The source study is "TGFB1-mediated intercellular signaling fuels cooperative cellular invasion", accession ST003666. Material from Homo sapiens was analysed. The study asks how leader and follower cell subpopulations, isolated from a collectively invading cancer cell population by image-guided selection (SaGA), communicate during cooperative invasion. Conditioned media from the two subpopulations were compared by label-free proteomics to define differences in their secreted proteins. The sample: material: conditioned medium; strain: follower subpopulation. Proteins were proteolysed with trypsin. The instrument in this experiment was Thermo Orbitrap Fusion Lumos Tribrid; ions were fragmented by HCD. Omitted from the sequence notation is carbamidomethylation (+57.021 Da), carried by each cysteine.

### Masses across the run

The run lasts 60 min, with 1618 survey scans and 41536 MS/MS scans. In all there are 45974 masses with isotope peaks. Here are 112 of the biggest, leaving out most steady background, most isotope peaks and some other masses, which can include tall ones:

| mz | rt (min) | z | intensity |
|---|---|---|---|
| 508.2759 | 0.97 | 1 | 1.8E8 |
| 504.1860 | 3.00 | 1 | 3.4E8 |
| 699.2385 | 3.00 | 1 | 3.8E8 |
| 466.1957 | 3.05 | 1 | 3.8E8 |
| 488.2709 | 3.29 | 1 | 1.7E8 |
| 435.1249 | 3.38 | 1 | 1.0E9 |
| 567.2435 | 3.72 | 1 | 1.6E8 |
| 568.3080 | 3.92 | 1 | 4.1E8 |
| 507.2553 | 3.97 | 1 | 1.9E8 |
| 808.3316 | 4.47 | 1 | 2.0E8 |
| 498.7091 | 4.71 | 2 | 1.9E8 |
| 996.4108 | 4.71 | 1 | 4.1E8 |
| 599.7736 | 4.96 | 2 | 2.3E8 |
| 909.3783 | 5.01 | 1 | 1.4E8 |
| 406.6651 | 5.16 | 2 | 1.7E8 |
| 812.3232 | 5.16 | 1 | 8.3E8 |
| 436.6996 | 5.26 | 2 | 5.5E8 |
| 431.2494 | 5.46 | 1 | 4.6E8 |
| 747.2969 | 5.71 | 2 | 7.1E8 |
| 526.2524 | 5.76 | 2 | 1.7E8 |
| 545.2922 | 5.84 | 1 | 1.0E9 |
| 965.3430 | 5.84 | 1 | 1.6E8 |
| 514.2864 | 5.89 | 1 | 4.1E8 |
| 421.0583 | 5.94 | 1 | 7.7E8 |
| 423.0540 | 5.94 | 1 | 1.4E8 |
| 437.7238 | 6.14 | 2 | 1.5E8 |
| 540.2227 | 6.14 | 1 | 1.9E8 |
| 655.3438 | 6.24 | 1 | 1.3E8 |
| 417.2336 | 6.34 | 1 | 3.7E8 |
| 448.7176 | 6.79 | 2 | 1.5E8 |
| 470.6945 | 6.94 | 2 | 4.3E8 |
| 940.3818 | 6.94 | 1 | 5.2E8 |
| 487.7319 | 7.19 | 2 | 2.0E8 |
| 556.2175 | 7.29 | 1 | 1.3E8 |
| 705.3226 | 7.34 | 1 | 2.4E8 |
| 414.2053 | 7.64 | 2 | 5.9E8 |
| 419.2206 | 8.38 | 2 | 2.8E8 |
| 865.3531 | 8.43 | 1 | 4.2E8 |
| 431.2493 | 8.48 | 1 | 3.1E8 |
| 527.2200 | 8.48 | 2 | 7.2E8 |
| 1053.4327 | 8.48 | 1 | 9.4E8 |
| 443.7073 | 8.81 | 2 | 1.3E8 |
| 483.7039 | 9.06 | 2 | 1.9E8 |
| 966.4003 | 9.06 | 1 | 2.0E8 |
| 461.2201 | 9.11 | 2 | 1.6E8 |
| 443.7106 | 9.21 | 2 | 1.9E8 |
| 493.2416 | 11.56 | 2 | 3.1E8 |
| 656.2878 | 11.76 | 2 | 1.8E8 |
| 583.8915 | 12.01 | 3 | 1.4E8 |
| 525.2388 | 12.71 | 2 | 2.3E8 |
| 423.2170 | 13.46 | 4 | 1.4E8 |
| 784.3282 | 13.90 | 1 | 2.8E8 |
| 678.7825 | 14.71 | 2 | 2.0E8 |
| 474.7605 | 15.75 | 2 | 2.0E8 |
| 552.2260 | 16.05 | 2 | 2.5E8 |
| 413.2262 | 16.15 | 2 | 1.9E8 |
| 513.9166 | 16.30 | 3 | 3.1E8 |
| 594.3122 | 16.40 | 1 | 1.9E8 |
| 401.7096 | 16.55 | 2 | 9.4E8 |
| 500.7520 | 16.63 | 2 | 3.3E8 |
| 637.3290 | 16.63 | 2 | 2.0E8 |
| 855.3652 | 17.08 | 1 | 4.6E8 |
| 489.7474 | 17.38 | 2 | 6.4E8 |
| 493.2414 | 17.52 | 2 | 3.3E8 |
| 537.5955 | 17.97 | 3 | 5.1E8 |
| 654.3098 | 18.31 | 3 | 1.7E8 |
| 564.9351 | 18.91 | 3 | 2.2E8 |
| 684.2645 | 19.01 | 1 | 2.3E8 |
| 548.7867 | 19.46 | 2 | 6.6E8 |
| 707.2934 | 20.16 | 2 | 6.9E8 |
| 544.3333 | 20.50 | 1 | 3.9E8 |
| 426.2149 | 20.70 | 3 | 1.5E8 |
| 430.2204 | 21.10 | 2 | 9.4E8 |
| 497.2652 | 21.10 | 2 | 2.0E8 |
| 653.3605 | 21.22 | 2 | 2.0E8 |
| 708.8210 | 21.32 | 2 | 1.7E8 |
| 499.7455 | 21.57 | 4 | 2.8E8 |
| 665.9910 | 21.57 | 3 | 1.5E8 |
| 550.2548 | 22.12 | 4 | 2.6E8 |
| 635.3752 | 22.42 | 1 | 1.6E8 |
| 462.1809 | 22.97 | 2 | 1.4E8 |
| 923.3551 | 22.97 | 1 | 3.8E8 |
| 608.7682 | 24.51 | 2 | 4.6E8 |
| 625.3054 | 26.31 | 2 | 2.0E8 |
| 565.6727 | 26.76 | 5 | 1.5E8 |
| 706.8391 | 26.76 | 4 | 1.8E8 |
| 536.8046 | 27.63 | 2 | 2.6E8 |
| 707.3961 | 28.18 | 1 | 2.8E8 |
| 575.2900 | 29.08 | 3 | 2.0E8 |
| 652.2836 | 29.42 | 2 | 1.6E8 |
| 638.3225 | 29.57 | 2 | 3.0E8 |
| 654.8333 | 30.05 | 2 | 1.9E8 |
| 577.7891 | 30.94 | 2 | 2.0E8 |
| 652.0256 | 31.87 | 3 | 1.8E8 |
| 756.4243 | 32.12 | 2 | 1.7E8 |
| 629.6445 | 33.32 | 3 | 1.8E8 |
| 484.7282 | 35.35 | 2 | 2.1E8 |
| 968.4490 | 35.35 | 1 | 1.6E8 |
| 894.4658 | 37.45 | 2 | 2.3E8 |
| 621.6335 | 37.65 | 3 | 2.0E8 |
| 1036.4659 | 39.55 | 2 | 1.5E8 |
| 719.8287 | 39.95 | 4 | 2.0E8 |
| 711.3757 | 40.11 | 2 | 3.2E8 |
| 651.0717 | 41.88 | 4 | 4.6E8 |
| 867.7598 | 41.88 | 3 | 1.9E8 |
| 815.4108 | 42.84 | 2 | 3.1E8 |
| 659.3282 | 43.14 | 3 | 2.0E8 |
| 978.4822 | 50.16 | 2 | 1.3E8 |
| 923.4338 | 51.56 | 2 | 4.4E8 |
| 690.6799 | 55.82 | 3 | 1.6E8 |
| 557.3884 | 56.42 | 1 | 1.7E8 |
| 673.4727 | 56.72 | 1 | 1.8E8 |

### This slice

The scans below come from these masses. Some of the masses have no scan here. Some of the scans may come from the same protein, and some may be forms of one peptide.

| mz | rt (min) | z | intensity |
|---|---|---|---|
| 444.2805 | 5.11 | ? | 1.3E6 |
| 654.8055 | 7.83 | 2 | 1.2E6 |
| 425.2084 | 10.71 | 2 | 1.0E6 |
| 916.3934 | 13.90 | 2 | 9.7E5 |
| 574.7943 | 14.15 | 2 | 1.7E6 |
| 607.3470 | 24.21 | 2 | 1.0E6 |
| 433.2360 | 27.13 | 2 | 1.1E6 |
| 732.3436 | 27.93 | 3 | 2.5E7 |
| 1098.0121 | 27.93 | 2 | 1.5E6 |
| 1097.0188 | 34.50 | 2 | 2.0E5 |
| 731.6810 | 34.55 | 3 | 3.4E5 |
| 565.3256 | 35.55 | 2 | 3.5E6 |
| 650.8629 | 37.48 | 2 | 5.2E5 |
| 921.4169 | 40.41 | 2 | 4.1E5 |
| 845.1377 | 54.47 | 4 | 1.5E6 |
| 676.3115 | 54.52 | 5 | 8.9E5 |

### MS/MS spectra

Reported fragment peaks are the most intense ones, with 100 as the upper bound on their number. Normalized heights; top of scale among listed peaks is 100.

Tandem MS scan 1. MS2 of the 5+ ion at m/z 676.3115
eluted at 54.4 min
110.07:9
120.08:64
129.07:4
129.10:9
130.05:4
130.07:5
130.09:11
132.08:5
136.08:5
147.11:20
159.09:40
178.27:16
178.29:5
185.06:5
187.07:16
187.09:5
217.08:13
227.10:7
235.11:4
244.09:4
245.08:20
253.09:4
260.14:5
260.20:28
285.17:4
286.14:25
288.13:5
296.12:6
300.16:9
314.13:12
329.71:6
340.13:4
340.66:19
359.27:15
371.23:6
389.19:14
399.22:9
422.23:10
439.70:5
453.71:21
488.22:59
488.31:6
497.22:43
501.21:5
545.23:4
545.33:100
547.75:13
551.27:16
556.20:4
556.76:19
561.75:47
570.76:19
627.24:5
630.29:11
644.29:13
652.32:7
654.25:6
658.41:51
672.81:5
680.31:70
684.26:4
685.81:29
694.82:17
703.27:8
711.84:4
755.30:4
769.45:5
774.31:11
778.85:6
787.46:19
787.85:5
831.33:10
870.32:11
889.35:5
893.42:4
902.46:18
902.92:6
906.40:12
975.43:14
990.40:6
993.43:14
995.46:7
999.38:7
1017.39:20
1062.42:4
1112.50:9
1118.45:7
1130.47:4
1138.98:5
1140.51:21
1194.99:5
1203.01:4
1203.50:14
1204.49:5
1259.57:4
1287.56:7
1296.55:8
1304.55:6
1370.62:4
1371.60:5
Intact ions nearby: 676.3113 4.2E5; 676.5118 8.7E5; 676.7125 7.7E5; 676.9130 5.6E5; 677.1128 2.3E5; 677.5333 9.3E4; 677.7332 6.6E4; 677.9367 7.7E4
Candidate: RQHEEPESFFTWFTDHSDAGADELGEVIK
Certainty: 99%
Fragment ions: imm. H = 110.07, imm. F = 120.08, internal AG = 129.07, y1-H2O = 129.10, y1-NH3 = 130.09, y1 = 147.11, imm. W = 159.09, internal DA = 187.07, internal ES = 217.08, internal EP = 227.10, internal SF = 235.11, internal DAG = 244.09, internal DE = 245.08, internal DH = 253.09, internal TW-CO = 260.14, y2 = 260.20, b2 = 285.17, internal GEV = 286.14, internal TW = 288.13, internal PES-H2O = 296.12, internal ELG = 300.16, internal PES = 314.13, y6 2+ = 329.71, internal DHS = 340.13, b5 2+ = 340.66, y3 = 359.27, b6 2+ = 389.19, internal LGEV = 399.22, b3 = 422.23, b7 2+ = 453.71, b8-H2O 2+ = 488.22, y4 = 488.31, b8 2+ = 497.22, internal FTDH = 501.21, y5 = 545.33, b4 = 551.27, b9-H2O 2+ = 561.75, b9 2+ = 570.76, b10 2+ = 644.29, y13 2+ = 652.32, y6 = 658.41, b5 = 680.31, b11-H2O 2+ = 685.81, b11 2+ = 694.82, y14-H2O 2+ = 711.84, y7-H2O = 769.45, b12-H2O 2+ = 778.85, y7 = 787.46, b12 2+ = 787.85, y17-H2O 2+ = 893.42, b7 = 906.40, b8-H2O = 975.43, b8 = 993.43, y18 2+ = 995.46, a9 = 1112.50, b18-NH3 2+ = 1130.47, b18 2+ = 1138.98, b9 = 1140.51, b20 2+ = 1203.01, b11-H2O = 1370.62, b11-NH3 = 1371.60

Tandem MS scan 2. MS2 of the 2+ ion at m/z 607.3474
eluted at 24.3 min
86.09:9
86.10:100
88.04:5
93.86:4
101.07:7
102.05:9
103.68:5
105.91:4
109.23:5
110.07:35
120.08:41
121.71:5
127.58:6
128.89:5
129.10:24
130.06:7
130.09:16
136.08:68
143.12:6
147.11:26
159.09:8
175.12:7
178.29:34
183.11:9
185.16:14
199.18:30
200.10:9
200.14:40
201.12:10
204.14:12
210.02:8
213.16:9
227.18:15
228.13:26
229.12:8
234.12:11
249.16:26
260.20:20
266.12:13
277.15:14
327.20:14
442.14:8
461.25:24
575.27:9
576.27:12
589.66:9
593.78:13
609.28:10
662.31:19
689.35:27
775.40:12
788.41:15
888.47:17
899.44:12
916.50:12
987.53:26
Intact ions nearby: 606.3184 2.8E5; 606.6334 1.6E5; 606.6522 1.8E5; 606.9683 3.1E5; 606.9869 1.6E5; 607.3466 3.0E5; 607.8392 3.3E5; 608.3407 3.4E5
Candidate: ILAQVLDQSAR
Certainty: 99%
Fragment ions: imm. L/I = 86.10, imm. D = 88.04, imm. Q = 101.07, y1 = 175.12, a2 = 199.18, b2 = 227.18, y4 = 461.25, y5 = 576.27, y6 = 689.35, y7 = 788.41, y8-NH3 = 899.44, y8 = 916.50, y9 = 987.53

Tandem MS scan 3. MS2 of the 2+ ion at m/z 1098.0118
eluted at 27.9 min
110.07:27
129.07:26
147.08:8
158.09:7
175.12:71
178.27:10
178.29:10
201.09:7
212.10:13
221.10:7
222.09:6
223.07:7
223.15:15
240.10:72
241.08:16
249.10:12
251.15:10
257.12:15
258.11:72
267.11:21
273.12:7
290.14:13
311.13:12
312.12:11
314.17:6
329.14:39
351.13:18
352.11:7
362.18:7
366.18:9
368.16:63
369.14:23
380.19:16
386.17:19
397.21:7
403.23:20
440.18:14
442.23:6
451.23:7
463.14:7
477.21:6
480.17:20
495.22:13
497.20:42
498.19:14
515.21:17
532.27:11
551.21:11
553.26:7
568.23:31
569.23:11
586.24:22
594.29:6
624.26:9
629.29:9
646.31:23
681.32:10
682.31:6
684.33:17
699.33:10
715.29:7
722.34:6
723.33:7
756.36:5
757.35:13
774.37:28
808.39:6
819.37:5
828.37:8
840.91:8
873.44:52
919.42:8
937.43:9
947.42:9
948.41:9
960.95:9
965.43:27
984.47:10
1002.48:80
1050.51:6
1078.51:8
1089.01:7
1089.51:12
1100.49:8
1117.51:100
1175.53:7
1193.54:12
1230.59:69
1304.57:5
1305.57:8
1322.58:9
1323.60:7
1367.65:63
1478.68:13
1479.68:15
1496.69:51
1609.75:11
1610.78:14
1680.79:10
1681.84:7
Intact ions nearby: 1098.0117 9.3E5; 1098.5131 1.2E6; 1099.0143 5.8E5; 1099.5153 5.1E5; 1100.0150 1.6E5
Candidate: EQQEAIEHIDEVQNEIDR
Certainty: 99%
Fragment ions: imm. H = 110.07, y1-NH3 = 158.09, y1 = 175.12, internal EA = 201.09, internal HI-CO = 223.15, b2-H2O = 240.10, b2-NH3 = 241.08, internal EH-H2O = 249.10, internal HI = 251.15, internal QQ = 257.12, b2 = 258.11, internal EH = 267.11, y2-NH3 = 273.12, y2 = 290.14, internal QEA-H2O = 311.13, internal EAI = 314.17, internal QEA = 329.14, internal IEH-H2O = 362.18, internal HID = 366.18, b3-H2O = 368.16, b3-NH3 = 369.14, internal IEH = 380.19, b3 = 386.17, y3 = 403.23, internal QEAI = 442.23, internal AIEH = 451.23, internal EHID = 495.22, b4-H2O = 497.20, b4 = 515.21, y4 = 532.27, b5-H2O = 568.23, b5 = 586.24, y5-NH3 = 629.29, y5 = 646.31, b6-H2O = 681.32, y11 2+ = 684.33, b6 = 699.33, y6-H2O = 756.36, y6-NH3 = 757.35, y6 = 774.37, b7 = 828.37, y14 2+ = 840.91, y7 = 873.44, a8 = 937.43, b8-H2O = 947.42, b8-H2O 13C = 948.41, y16-NH3 2+ = 960.95, b8 = 965.43, y8-H2O = 984.47, y8 = 1002.48, a9 = 1050.51, b9 = 1078.51, precursor-H2O 2+ = 1089.01, precursor-H2O 2+ 13C = 1089.51, y9-NH3 = 1100.49, y9 = 1117.51, b10-H2O = 1175.53, b10 = 1193.54, y10 = 1230.59, b11-H2O = 1304.57, b11-H2O 13C = 1305.57, b11 = 1322.58, y11 = 1367.65, y12-H2O = 1478.68, y12-H2O 13C = 1479.68, y12 = 1496.69

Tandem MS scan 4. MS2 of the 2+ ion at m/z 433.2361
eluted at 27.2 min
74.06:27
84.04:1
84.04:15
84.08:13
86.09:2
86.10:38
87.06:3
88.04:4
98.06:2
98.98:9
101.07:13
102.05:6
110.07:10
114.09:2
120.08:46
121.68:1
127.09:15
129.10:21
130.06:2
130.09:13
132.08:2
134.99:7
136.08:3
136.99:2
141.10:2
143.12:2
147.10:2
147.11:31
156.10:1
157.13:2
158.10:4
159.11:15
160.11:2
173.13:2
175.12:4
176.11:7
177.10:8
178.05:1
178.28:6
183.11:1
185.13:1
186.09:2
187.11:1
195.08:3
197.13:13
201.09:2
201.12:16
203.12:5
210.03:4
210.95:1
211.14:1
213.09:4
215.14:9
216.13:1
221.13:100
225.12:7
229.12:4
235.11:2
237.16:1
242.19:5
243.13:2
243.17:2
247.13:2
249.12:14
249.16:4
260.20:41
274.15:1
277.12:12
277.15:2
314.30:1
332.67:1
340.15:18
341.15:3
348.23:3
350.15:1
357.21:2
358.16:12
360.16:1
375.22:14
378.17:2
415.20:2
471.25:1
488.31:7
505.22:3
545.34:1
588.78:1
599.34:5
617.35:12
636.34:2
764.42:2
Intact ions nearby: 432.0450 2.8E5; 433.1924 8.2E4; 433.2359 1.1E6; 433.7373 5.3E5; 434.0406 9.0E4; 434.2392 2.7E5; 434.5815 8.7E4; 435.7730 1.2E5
Candidate: TFEIDLK
Certainty: 99%
Fragment ions: a1 = 74.06, imm. E-H2O = 84.04, imm. K-NH3 = 84.08, imm. L/I = 86.10, imm. D = 88.04, imm. E = 102.05, imm. F = 120.08, y1-H2O = 129.10, y1-NH3 = 130.09, y1 = 147.11, internal ID-CO = 201.12, internal EI-CO = 215.14, a2 = 221.13, internal EI-H2O = 225.12, internal ID = 229.12, y2-H2O = 242.19, internal EI = 243.13, y2-NH3 = 243.17, b2 = 249.12, y2 = 260.20, internal FE = 277.12, internal EID-H2O = 340.15, y3-H2O = 357.21, internal EID = 358.16, b3-H2O = 360.16, y3 = 375.22, b3 = 378.17, internal EIDL = 471.25, y4 = 488.31, internal FEID = 505.22, y5-H2O = 599.34, y5 = 617.35, y6 = 764.42

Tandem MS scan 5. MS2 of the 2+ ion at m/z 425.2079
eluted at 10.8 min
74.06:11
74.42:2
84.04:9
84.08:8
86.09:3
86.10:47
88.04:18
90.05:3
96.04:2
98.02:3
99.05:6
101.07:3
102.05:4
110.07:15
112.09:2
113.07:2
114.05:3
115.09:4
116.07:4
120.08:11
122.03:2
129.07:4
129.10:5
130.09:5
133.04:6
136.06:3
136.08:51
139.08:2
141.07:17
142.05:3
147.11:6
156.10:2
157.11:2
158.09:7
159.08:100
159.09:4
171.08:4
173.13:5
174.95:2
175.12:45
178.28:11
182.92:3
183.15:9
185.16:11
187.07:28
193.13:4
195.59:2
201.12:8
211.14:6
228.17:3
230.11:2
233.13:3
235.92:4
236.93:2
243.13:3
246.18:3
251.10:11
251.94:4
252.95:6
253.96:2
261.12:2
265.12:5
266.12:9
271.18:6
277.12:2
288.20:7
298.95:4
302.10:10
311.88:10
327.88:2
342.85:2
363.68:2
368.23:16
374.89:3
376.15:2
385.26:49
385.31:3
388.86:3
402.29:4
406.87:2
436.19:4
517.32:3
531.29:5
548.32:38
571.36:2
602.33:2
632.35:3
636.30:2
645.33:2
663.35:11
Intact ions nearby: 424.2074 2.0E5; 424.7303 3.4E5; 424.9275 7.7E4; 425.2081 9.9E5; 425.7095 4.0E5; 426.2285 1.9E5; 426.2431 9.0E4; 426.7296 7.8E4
Candidate: DADYPLR
Certainty: 95%
Fragment ions: imm. L/I = 86.10, a1 = 88.04, imm. R-NH3 = 112.09, imm. Y = 136.08, y1-H2O = 157.11, y1-NH3 = 158.09, a2 = 159.08, y1 = 175.12, internal PL-CO = 183.15, b2 = 187.07, internal PL = 211.14, internal YP-CO = 233.13, internal YP = 261.12, y2-NH3 = 271.18, y2 = 288.20, b3 = 302.10, y3-NH3 = 368.23, y3 = 385.26, y4-NH3 = 531.29, y4 = 548.32, y5-H2O = 645.33, y5 = 663.35

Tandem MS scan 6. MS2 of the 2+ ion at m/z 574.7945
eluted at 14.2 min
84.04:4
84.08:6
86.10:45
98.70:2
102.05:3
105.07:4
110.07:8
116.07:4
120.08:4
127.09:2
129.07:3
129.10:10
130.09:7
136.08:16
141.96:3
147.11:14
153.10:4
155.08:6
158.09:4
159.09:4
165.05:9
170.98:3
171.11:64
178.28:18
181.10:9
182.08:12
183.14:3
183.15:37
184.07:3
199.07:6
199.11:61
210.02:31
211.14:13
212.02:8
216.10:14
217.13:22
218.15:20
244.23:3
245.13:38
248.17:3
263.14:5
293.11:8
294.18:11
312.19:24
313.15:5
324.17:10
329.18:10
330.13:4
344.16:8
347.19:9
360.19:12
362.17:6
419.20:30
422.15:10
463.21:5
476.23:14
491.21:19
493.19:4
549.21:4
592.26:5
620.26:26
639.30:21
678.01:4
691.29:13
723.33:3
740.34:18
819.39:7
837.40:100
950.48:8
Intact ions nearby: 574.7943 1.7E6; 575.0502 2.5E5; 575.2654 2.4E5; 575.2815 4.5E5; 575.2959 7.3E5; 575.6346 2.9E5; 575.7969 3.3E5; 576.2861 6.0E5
Candidate: TPLPTYEEAK
Certainty: 99%
Fragment ions: imm. E-H2O = 84.04, imm. K-NH3 = 84.08, imm. L/I = 86.10, imm. E = 102.05, y1-H2O = 129.10, y1-NH3 = 130.09, imm. Y = 136.08, y1 = 147.11, a2 = 171.11, b2-H2O = 181.10, internal PL-CO = 183.15, b2 = 199.11, internal PL = 211.14, y2 = 218.15, internal YE = 293.11, b3-H2O = 294.18, b3 = 312.19, y3-H2O = 329.18, internal PTY-H2O = 344.16, y3 = 347.19, internal PTY = 362.17, y7 2+ = 419.20, internal YEE = 422.15, y4 = 476.23, internal PTYE = 491.21, internal YEEA = 493.19, internal PTYEE = 620.26, y5 = 639.30, internal PTYEEA = 691.29, y6 = 740.34, y7-H2O = 819.39, y7 = 837.40, y8 = 950.48

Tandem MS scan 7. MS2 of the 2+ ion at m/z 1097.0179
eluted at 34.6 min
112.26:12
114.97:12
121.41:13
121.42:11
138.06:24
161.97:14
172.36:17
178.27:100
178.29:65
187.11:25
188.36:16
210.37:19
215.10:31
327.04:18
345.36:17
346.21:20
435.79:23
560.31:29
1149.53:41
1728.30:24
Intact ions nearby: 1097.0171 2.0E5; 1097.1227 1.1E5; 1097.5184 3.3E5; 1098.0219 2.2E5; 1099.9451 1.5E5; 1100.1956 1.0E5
Candidate: DVISNTSDVIGTCEAADVAQK
Certainty: 60%
Fragment ions: a2 = 187.11, b2 = 215.10, y3 = 346.21, y5 = 560.31, y11 = 1149.53

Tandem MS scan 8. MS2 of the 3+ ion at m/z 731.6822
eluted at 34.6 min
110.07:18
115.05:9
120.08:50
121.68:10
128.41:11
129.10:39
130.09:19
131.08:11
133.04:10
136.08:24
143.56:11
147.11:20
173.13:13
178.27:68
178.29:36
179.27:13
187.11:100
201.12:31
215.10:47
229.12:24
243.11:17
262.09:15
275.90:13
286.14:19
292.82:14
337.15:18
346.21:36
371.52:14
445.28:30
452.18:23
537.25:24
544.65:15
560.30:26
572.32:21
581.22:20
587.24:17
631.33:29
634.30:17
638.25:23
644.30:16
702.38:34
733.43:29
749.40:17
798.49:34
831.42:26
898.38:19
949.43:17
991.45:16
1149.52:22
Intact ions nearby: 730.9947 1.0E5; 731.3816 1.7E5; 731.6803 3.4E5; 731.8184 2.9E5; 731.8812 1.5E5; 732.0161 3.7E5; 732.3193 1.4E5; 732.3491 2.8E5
Candidate: DVISNTSDVIGTCEAADVAQK
Certainty: 99%
Fragment ions: y1-H2O = 129.10, y1-NH3 = 130.09, imm. C(cam) = 133.04, y1 = 147.11, a2 = 187.11, b2 = 215.10, internal ADV = 286.14, y3 = 346.21, y4 = 445.28, y5 = 560.30, y6 = 631.33, y7 = 702.38, y8 = 831.42, y9 = 991.45, y11 = 1149.52

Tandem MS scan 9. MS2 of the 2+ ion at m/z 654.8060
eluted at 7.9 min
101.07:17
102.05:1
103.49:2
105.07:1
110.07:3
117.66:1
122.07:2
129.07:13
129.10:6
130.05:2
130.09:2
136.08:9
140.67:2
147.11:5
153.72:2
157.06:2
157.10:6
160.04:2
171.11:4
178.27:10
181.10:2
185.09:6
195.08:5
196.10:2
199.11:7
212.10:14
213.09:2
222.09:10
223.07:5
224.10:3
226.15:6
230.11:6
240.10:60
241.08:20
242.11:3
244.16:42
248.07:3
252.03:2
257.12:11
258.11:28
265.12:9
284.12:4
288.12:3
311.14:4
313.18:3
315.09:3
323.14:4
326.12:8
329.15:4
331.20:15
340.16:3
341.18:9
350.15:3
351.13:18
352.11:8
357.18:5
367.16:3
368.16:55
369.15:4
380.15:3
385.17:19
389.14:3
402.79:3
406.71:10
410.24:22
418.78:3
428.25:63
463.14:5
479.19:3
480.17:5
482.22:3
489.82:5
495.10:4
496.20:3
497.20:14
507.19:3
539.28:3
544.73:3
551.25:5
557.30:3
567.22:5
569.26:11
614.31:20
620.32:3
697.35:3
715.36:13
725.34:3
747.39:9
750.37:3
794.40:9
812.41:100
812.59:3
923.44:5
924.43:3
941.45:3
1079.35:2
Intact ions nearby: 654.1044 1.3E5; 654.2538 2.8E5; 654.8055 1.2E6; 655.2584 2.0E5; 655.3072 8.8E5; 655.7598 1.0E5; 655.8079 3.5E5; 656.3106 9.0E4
Candidate: [Gln->pyro-Glu]-QQQEPTGEPSPK
Certainty: 99%
Fragment ions: imm. Q = 101.07, imm. E = 102.05, y1-H2O = 129.10, y1-NH3 = 130.09, y1 = 147.11, internal PS-CO = 157.10, internal PT-CO = 171.11, internal PT-H2O = 181.10, internal PS = 185.09, internal PT = 199.11, a2 = 212.10, b2-H2O = 222.09, b2-NH3 = 223.07, y2-H2O = 226.15, internal QE-CO = 230.11, b2 = 240.10, y2 = 244.16, internal QQ = 257.12, internal QE = 258.11, internal GEP = 284.12, internal TGE = 288.12, y3-H2O = 313.18, y3 = 331.20, a3 = 340.16, b3-H2O = 350.15, b3-NH3 = 351.13, b3 = 368.16, internal EPTG = 385.17, y8 2+ = 406.71, y4-H2O = 410.24, y4 = 428.25, b4-H2O = 479.19, b4-NH3 = 480.17, internal PTGEP = 482.22, b4 = 497.20, y5-H2O = 539.28, internal PTGEPS = 569.26, y6 = 614.31, y7-H2O = 697.35, y7 = 715.36, y8-H2O = 794.40, y8 = 812.41, y9-H2O = 923.44, y9-NH3 = 924.43, y9 = 941.45

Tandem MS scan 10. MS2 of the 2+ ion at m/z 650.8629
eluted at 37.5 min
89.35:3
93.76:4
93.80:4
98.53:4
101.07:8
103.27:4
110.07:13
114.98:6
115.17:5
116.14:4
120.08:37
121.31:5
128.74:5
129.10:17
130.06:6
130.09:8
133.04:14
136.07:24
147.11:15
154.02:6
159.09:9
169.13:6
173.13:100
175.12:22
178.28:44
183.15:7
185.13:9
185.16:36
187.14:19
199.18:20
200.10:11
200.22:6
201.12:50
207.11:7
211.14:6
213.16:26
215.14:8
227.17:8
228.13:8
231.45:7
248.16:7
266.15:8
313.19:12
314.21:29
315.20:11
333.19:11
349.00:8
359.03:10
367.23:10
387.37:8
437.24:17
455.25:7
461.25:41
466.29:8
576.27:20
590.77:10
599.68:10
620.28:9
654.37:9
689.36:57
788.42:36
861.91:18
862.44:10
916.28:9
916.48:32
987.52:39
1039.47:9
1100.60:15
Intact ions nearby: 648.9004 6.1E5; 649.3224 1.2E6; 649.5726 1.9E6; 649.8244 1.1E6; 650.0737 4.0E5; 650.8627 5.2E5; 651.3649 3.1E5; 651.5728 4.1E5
Compared with scan 2, the neutral mass is about 87.03 Da heavier. Shared peaks include that scan's y1, y4, y5, y6, y7, y8 and y9. Shifted by that mass: scan 2's b2 to 314.21 (b3 here).
Candidate: SILAQVLDQSAR
Certainty: 99%
Fragment ions: imm. Q = 101.07, a2 = 173.13, y1 = 175.12, internal LA = 185.13, internal VL-CO = 185.16, internal IL-CO = 199.18, internal AQ = 200.10, b2 = 201.12, internal VL = 213.16, internal IL = 227.17, internal QV = 228.13, internal LAQ = 313.19, b3 = 314.21, y3 = 333.19, b4-H2O = 367.23, y4 = 461.25, y5 = 576.27, y6 = 689.36, y7 = 788.42, y8 = 916.48, y9 = 987.52, y10 = 1100.60

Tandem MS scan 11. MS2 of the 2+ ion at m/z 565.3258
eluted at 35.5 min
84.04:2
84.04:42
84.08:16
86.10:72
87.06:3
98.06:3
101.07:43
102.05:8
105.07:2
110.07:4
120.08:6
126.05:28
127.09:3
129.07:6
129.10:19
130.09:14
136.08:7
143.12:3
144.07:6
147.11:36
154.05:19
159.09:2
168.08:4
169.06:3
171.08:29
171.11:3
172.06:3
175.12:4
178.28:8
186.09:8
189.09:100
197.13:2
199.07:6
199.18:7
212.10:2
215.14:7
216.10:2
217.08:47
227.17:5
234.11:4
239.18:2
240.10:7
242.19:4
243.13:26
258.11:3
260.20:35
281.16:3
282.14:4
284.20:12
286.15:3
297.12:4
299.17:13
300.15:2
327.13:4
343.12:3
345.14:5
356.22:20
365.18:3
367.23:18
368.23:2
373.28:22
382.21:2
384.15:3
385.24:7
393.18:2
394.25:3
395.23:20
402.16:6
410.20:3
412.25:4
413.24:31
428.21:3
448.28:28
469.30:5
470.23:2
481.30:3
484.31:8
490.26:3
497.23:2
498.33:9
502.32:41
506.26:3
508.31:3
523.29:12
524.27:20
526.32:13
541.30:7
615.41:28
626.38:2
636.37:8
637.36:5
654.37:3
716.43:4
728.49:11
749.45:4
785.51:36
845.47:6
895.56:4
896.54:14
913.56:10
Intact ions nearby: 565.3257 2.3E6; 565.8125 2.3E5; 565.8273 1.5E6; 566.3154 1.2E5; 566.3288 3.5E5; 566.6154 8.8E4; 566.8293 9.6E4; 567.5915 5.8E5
Candidate: SEQGLIEILK
Certainty: 99%
Fragment ions: imm. E-H2O = 84.04, imm. K-NH3 = 84.08, imm. L/I = 86.10, imm. Q = 101.07, imm. E = 102.05, y1-H2O = 129.10, y1-NH3 = 130.09, internal GL-CO = 143.12, y1 = 147.11, internal GL = 171.11, internal QG = 186.09, a2 = 189.09, b2-H2O = 199.07, internal LI-CO = 199.18, internal IE-CO = 215.14, b2 = 217.08, internal LI = 227.17, internal EQ-H2O = 240.10, y2-H2O = 242.19, internal IE = 243.13, internal EQ = 258.11, y2 = 260.20, internal GLI = 284.20, internal QGL = 299.17, b3-H2O = 327.13, b3 = 345.14, internal LIE = 356.22, y3 = 373.28, b4-H2O = 384.15, b4 = 402.16, internal QGLI = 412.25, internal GLIE = 413.24, internal EQGL = 428.21, y8-H2O 2+ = 448.28, internal LIEI = 469.30, y4-H2O = 484.31, b5-H2O = 497.23, y4 = 502.32, y5 = 615.41, y6 = 728.49, y7 = 785.51, y8-H2O = 895.56, y8-NH3 = 896.54, y8 = 913.56

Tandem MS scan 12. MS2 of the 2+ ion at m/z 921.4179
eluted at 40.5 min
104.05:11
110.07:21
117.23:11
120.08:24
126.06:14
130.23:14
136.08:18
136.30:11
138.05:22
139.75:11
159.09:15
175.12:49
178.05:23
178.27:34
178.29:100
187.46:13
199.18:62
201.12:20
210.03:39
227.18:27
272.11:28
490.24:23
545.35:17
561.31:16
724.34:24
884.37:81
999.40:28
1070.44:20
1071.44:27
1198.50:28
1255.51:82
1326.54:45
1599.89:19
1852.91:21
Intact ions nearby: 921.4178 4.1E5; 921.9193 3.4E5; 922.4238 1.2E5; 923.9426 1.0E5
Candidate: LLGTMAGGAADCSFWER
Certainty: 99%
Fragment ions: imm. M = 104.05, imm. F = 120.08, imm. W = 159.09, y1 = 175.12, a2 = 199.18, b2 = 227.18, y3 = 490.24, y5 = 724.34, y6 = 884.37, y7 = 999.40, y8 = 1070.44, y8 13C = 1071.44, y10 = 1198.50, y11 = 1255.51, y12 = 1326.54

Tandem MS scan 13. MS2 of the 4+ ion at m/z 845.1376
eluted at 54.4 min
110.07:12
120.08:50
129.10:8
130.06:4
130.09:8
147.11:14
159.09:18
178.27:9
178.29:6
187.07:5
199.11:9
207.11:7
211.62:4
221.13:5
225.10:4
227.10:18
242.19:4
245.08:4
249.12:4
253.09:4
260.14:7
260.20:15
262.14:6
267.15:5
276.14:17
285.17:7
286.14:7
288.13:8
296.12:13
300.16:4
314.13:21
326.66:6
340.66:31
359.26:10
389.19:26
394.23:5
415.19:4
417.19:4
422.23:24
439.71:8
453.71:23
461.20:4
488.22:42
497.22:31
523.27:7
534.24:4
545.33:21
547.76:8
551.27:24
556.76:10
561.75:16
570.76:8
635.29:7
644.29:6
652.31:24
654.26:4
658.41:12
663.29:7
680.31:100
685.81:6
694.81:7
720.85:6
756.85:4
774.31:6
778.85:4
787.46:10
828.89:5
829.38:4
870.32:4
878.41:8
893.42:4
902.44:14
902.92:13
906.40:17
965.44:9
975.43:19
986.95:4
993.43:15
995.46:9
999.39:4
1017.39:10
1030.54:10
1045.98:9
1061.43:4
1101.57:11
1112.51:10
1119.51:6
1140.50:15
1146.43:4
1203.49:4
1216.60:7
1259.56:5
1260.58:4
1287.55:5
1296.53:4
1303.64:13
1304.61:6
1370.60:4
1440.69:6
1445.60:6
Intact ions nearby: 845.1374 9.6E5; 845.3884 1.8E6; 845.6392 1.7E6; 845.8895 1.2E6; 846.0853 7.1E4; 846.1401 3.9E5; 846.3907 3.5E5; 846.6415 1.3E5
Same neutral mass as scan 1, in a different charge state and at about the same time. Shared peaks include that scan's y1, y2, y3, y5, y6, y7, y13 2+ and y18 2+.
Candidate: RQHEEPESFFTWFTDHSDAGADELGEVIK
Certainty: 99%
Fragment ions: imm. H = 110.07, imm. F = 120.08, y1-H2O = 129.10, y1-NH3 = 130.09, y1 = 147.11, imm. W = 159.09, internal DA = 187.07, internal EP-CO = 199.11, b3 2+ = 211.62, internal FT-CO = 221.13, internal HS = 225.10, internal EP = 227.10, y2-H2O = 242.19, internal DE = 245.08, internal FT = 249.12, internal DH = 253.09, internal TW-CO = 260.14, y2 = 260.20, b4 2+ = 276.14, b2 = 285.17, internal GEV = 286.14, internal TW = 288.13, internal PES-H2O = 296.12, internal ELG = 300.16, internal PES = 314.13, b5 2+ = 340.66, y3 = 359.26, b6 2+ = 389.19, y7 2+ = 394.23, b3 = 422.23, b7 2+ = 453.71, internal PESF = 461.20, b8-H2O 2+ = 488.22, b8 2+ = 497.22, a4 = 523.27, b4-NH3 = 534.24, y5 = 545.33, b4 = 551.27, b9-H2O 2+ = 561.75, b9 2+ = 570.76, b10-H2O 2+ = 635.29, b10 2+ = 644.29, y13 2+ = 652.31, y6 = 658.41, b5-NH3 = 663.29, b5 = 680.31, b11-H2O 2+ = 685.81, b11 2+ = 694.81, y14 2+ = 720.85, b12-H2O 2+ = 778.85, y7 = 787.46, y16 2+ = 828.89, a7 = 878.41, y17-H2O 2+ = 893.42, b7 = 906.40, a8 = 965.44, b8-H2O = 975.43, y18-NH3 2+ = 986.95, b8 = 993.43, y18 2+ = 995.46, y10 = 1030.54, y19 2+ = 1045.98, y11 = 1101.57, a9 = 1112.51, y20 2+ = 1119.51, b9 = 1140.50, y12 = 1216.60, y13 = 1303.64, b11-H2O = 1370.60, y14 = 1440.69

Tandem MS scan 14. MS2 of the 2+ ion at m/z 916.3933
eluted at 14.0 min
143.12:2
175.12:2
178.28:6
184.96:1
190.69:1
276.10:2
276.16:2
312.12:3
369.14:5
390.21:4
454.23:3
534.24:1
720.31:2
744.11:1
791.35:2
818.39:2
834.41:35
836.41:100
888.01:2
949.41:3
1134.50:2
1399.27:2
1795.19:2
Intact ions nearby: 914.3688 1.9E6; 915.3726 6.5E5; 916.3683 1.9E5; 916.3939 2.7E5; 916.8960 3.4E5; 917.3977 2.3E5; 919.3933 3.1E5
Candidate: [Gln->pyro-Glu]-QEAGISEGQGTAGEEEEK
Certainty: 90%
Fragment ions: y2 = 276.16, b3 = 312.12, b4 = 369.14, y4 = 534.24, y6 = 720.31, y7 = 791.35, y9 = 949.41, y11 = 1134.50

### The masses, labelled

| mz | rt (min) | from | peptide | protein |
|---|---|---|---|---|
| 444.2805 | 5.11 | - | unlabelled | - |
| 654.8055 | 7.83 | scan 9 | [Gln->pyro-Glu]-QQQEPTGEPSPK | HMGA2 |
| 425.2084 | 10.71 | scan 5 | DADYPLR | DENR |
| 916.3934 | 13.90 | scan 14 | [Gln->pyro-Glu]-QEAGISEGQGTAGEEEEK | DENR |
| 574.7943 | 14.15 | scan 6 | TPLPTYEEAK | PRSS23 |
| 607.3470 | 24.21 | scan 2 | ILAQVLDQSAR | PDCD5 |
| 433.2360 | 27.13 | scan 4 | TFEIDLK | DENR |
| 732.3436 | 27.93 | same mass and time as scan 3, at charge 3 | EQQEAIEHIDEVQNEIDR | SET (or a close relative) |
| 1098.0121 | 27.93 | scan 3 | EQQEAIEHIDEVQNEIDR | SET (or a close relative) |
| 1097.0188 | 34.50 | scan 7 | DVISNTSDVIGTCEAADVAQK (uncertain) | SLK, if the peptide is right |
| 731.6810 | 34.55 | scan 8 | DVISNTSDVIGTCEAADVAQK | SLK |
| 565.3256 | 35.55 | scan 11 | SEQGLIEILK | PDCD5 |
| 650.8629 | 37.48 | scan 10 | SILAQVLDQSAR | PDCD5 |
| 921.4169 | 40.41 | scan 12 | LLGTMAGGAADCSFWER | PSMB5 |
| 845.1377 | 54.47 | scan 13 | RQHEEPESFFTWFTDHSDAGADELGEVIK | SET |
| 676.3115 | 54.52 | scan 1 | RQHEEPESFFTWFTDHSDAGADELGEVIK | SET |

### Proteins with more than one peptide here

- Scans 1, 3 and 13: 2 peptides of Protein SET (SET, Q01105). These scans cover residues 40-57 and 194-222 of its 290 residues. 1 of the peptides could also come from a close relative.
- Scans 2, 10 and 11: 3 peptides of Programmed cell death protein 5 (PDCD5, O14737). These scans cover residues 42-53 and 88-97 of its 125 residues.
- Scans 4, 5 and 14: 3 peptides of Density-regulated protein (DENR, O43583). These scans cover residues 24-30, 76-93 and 136-142 of its 198 residues.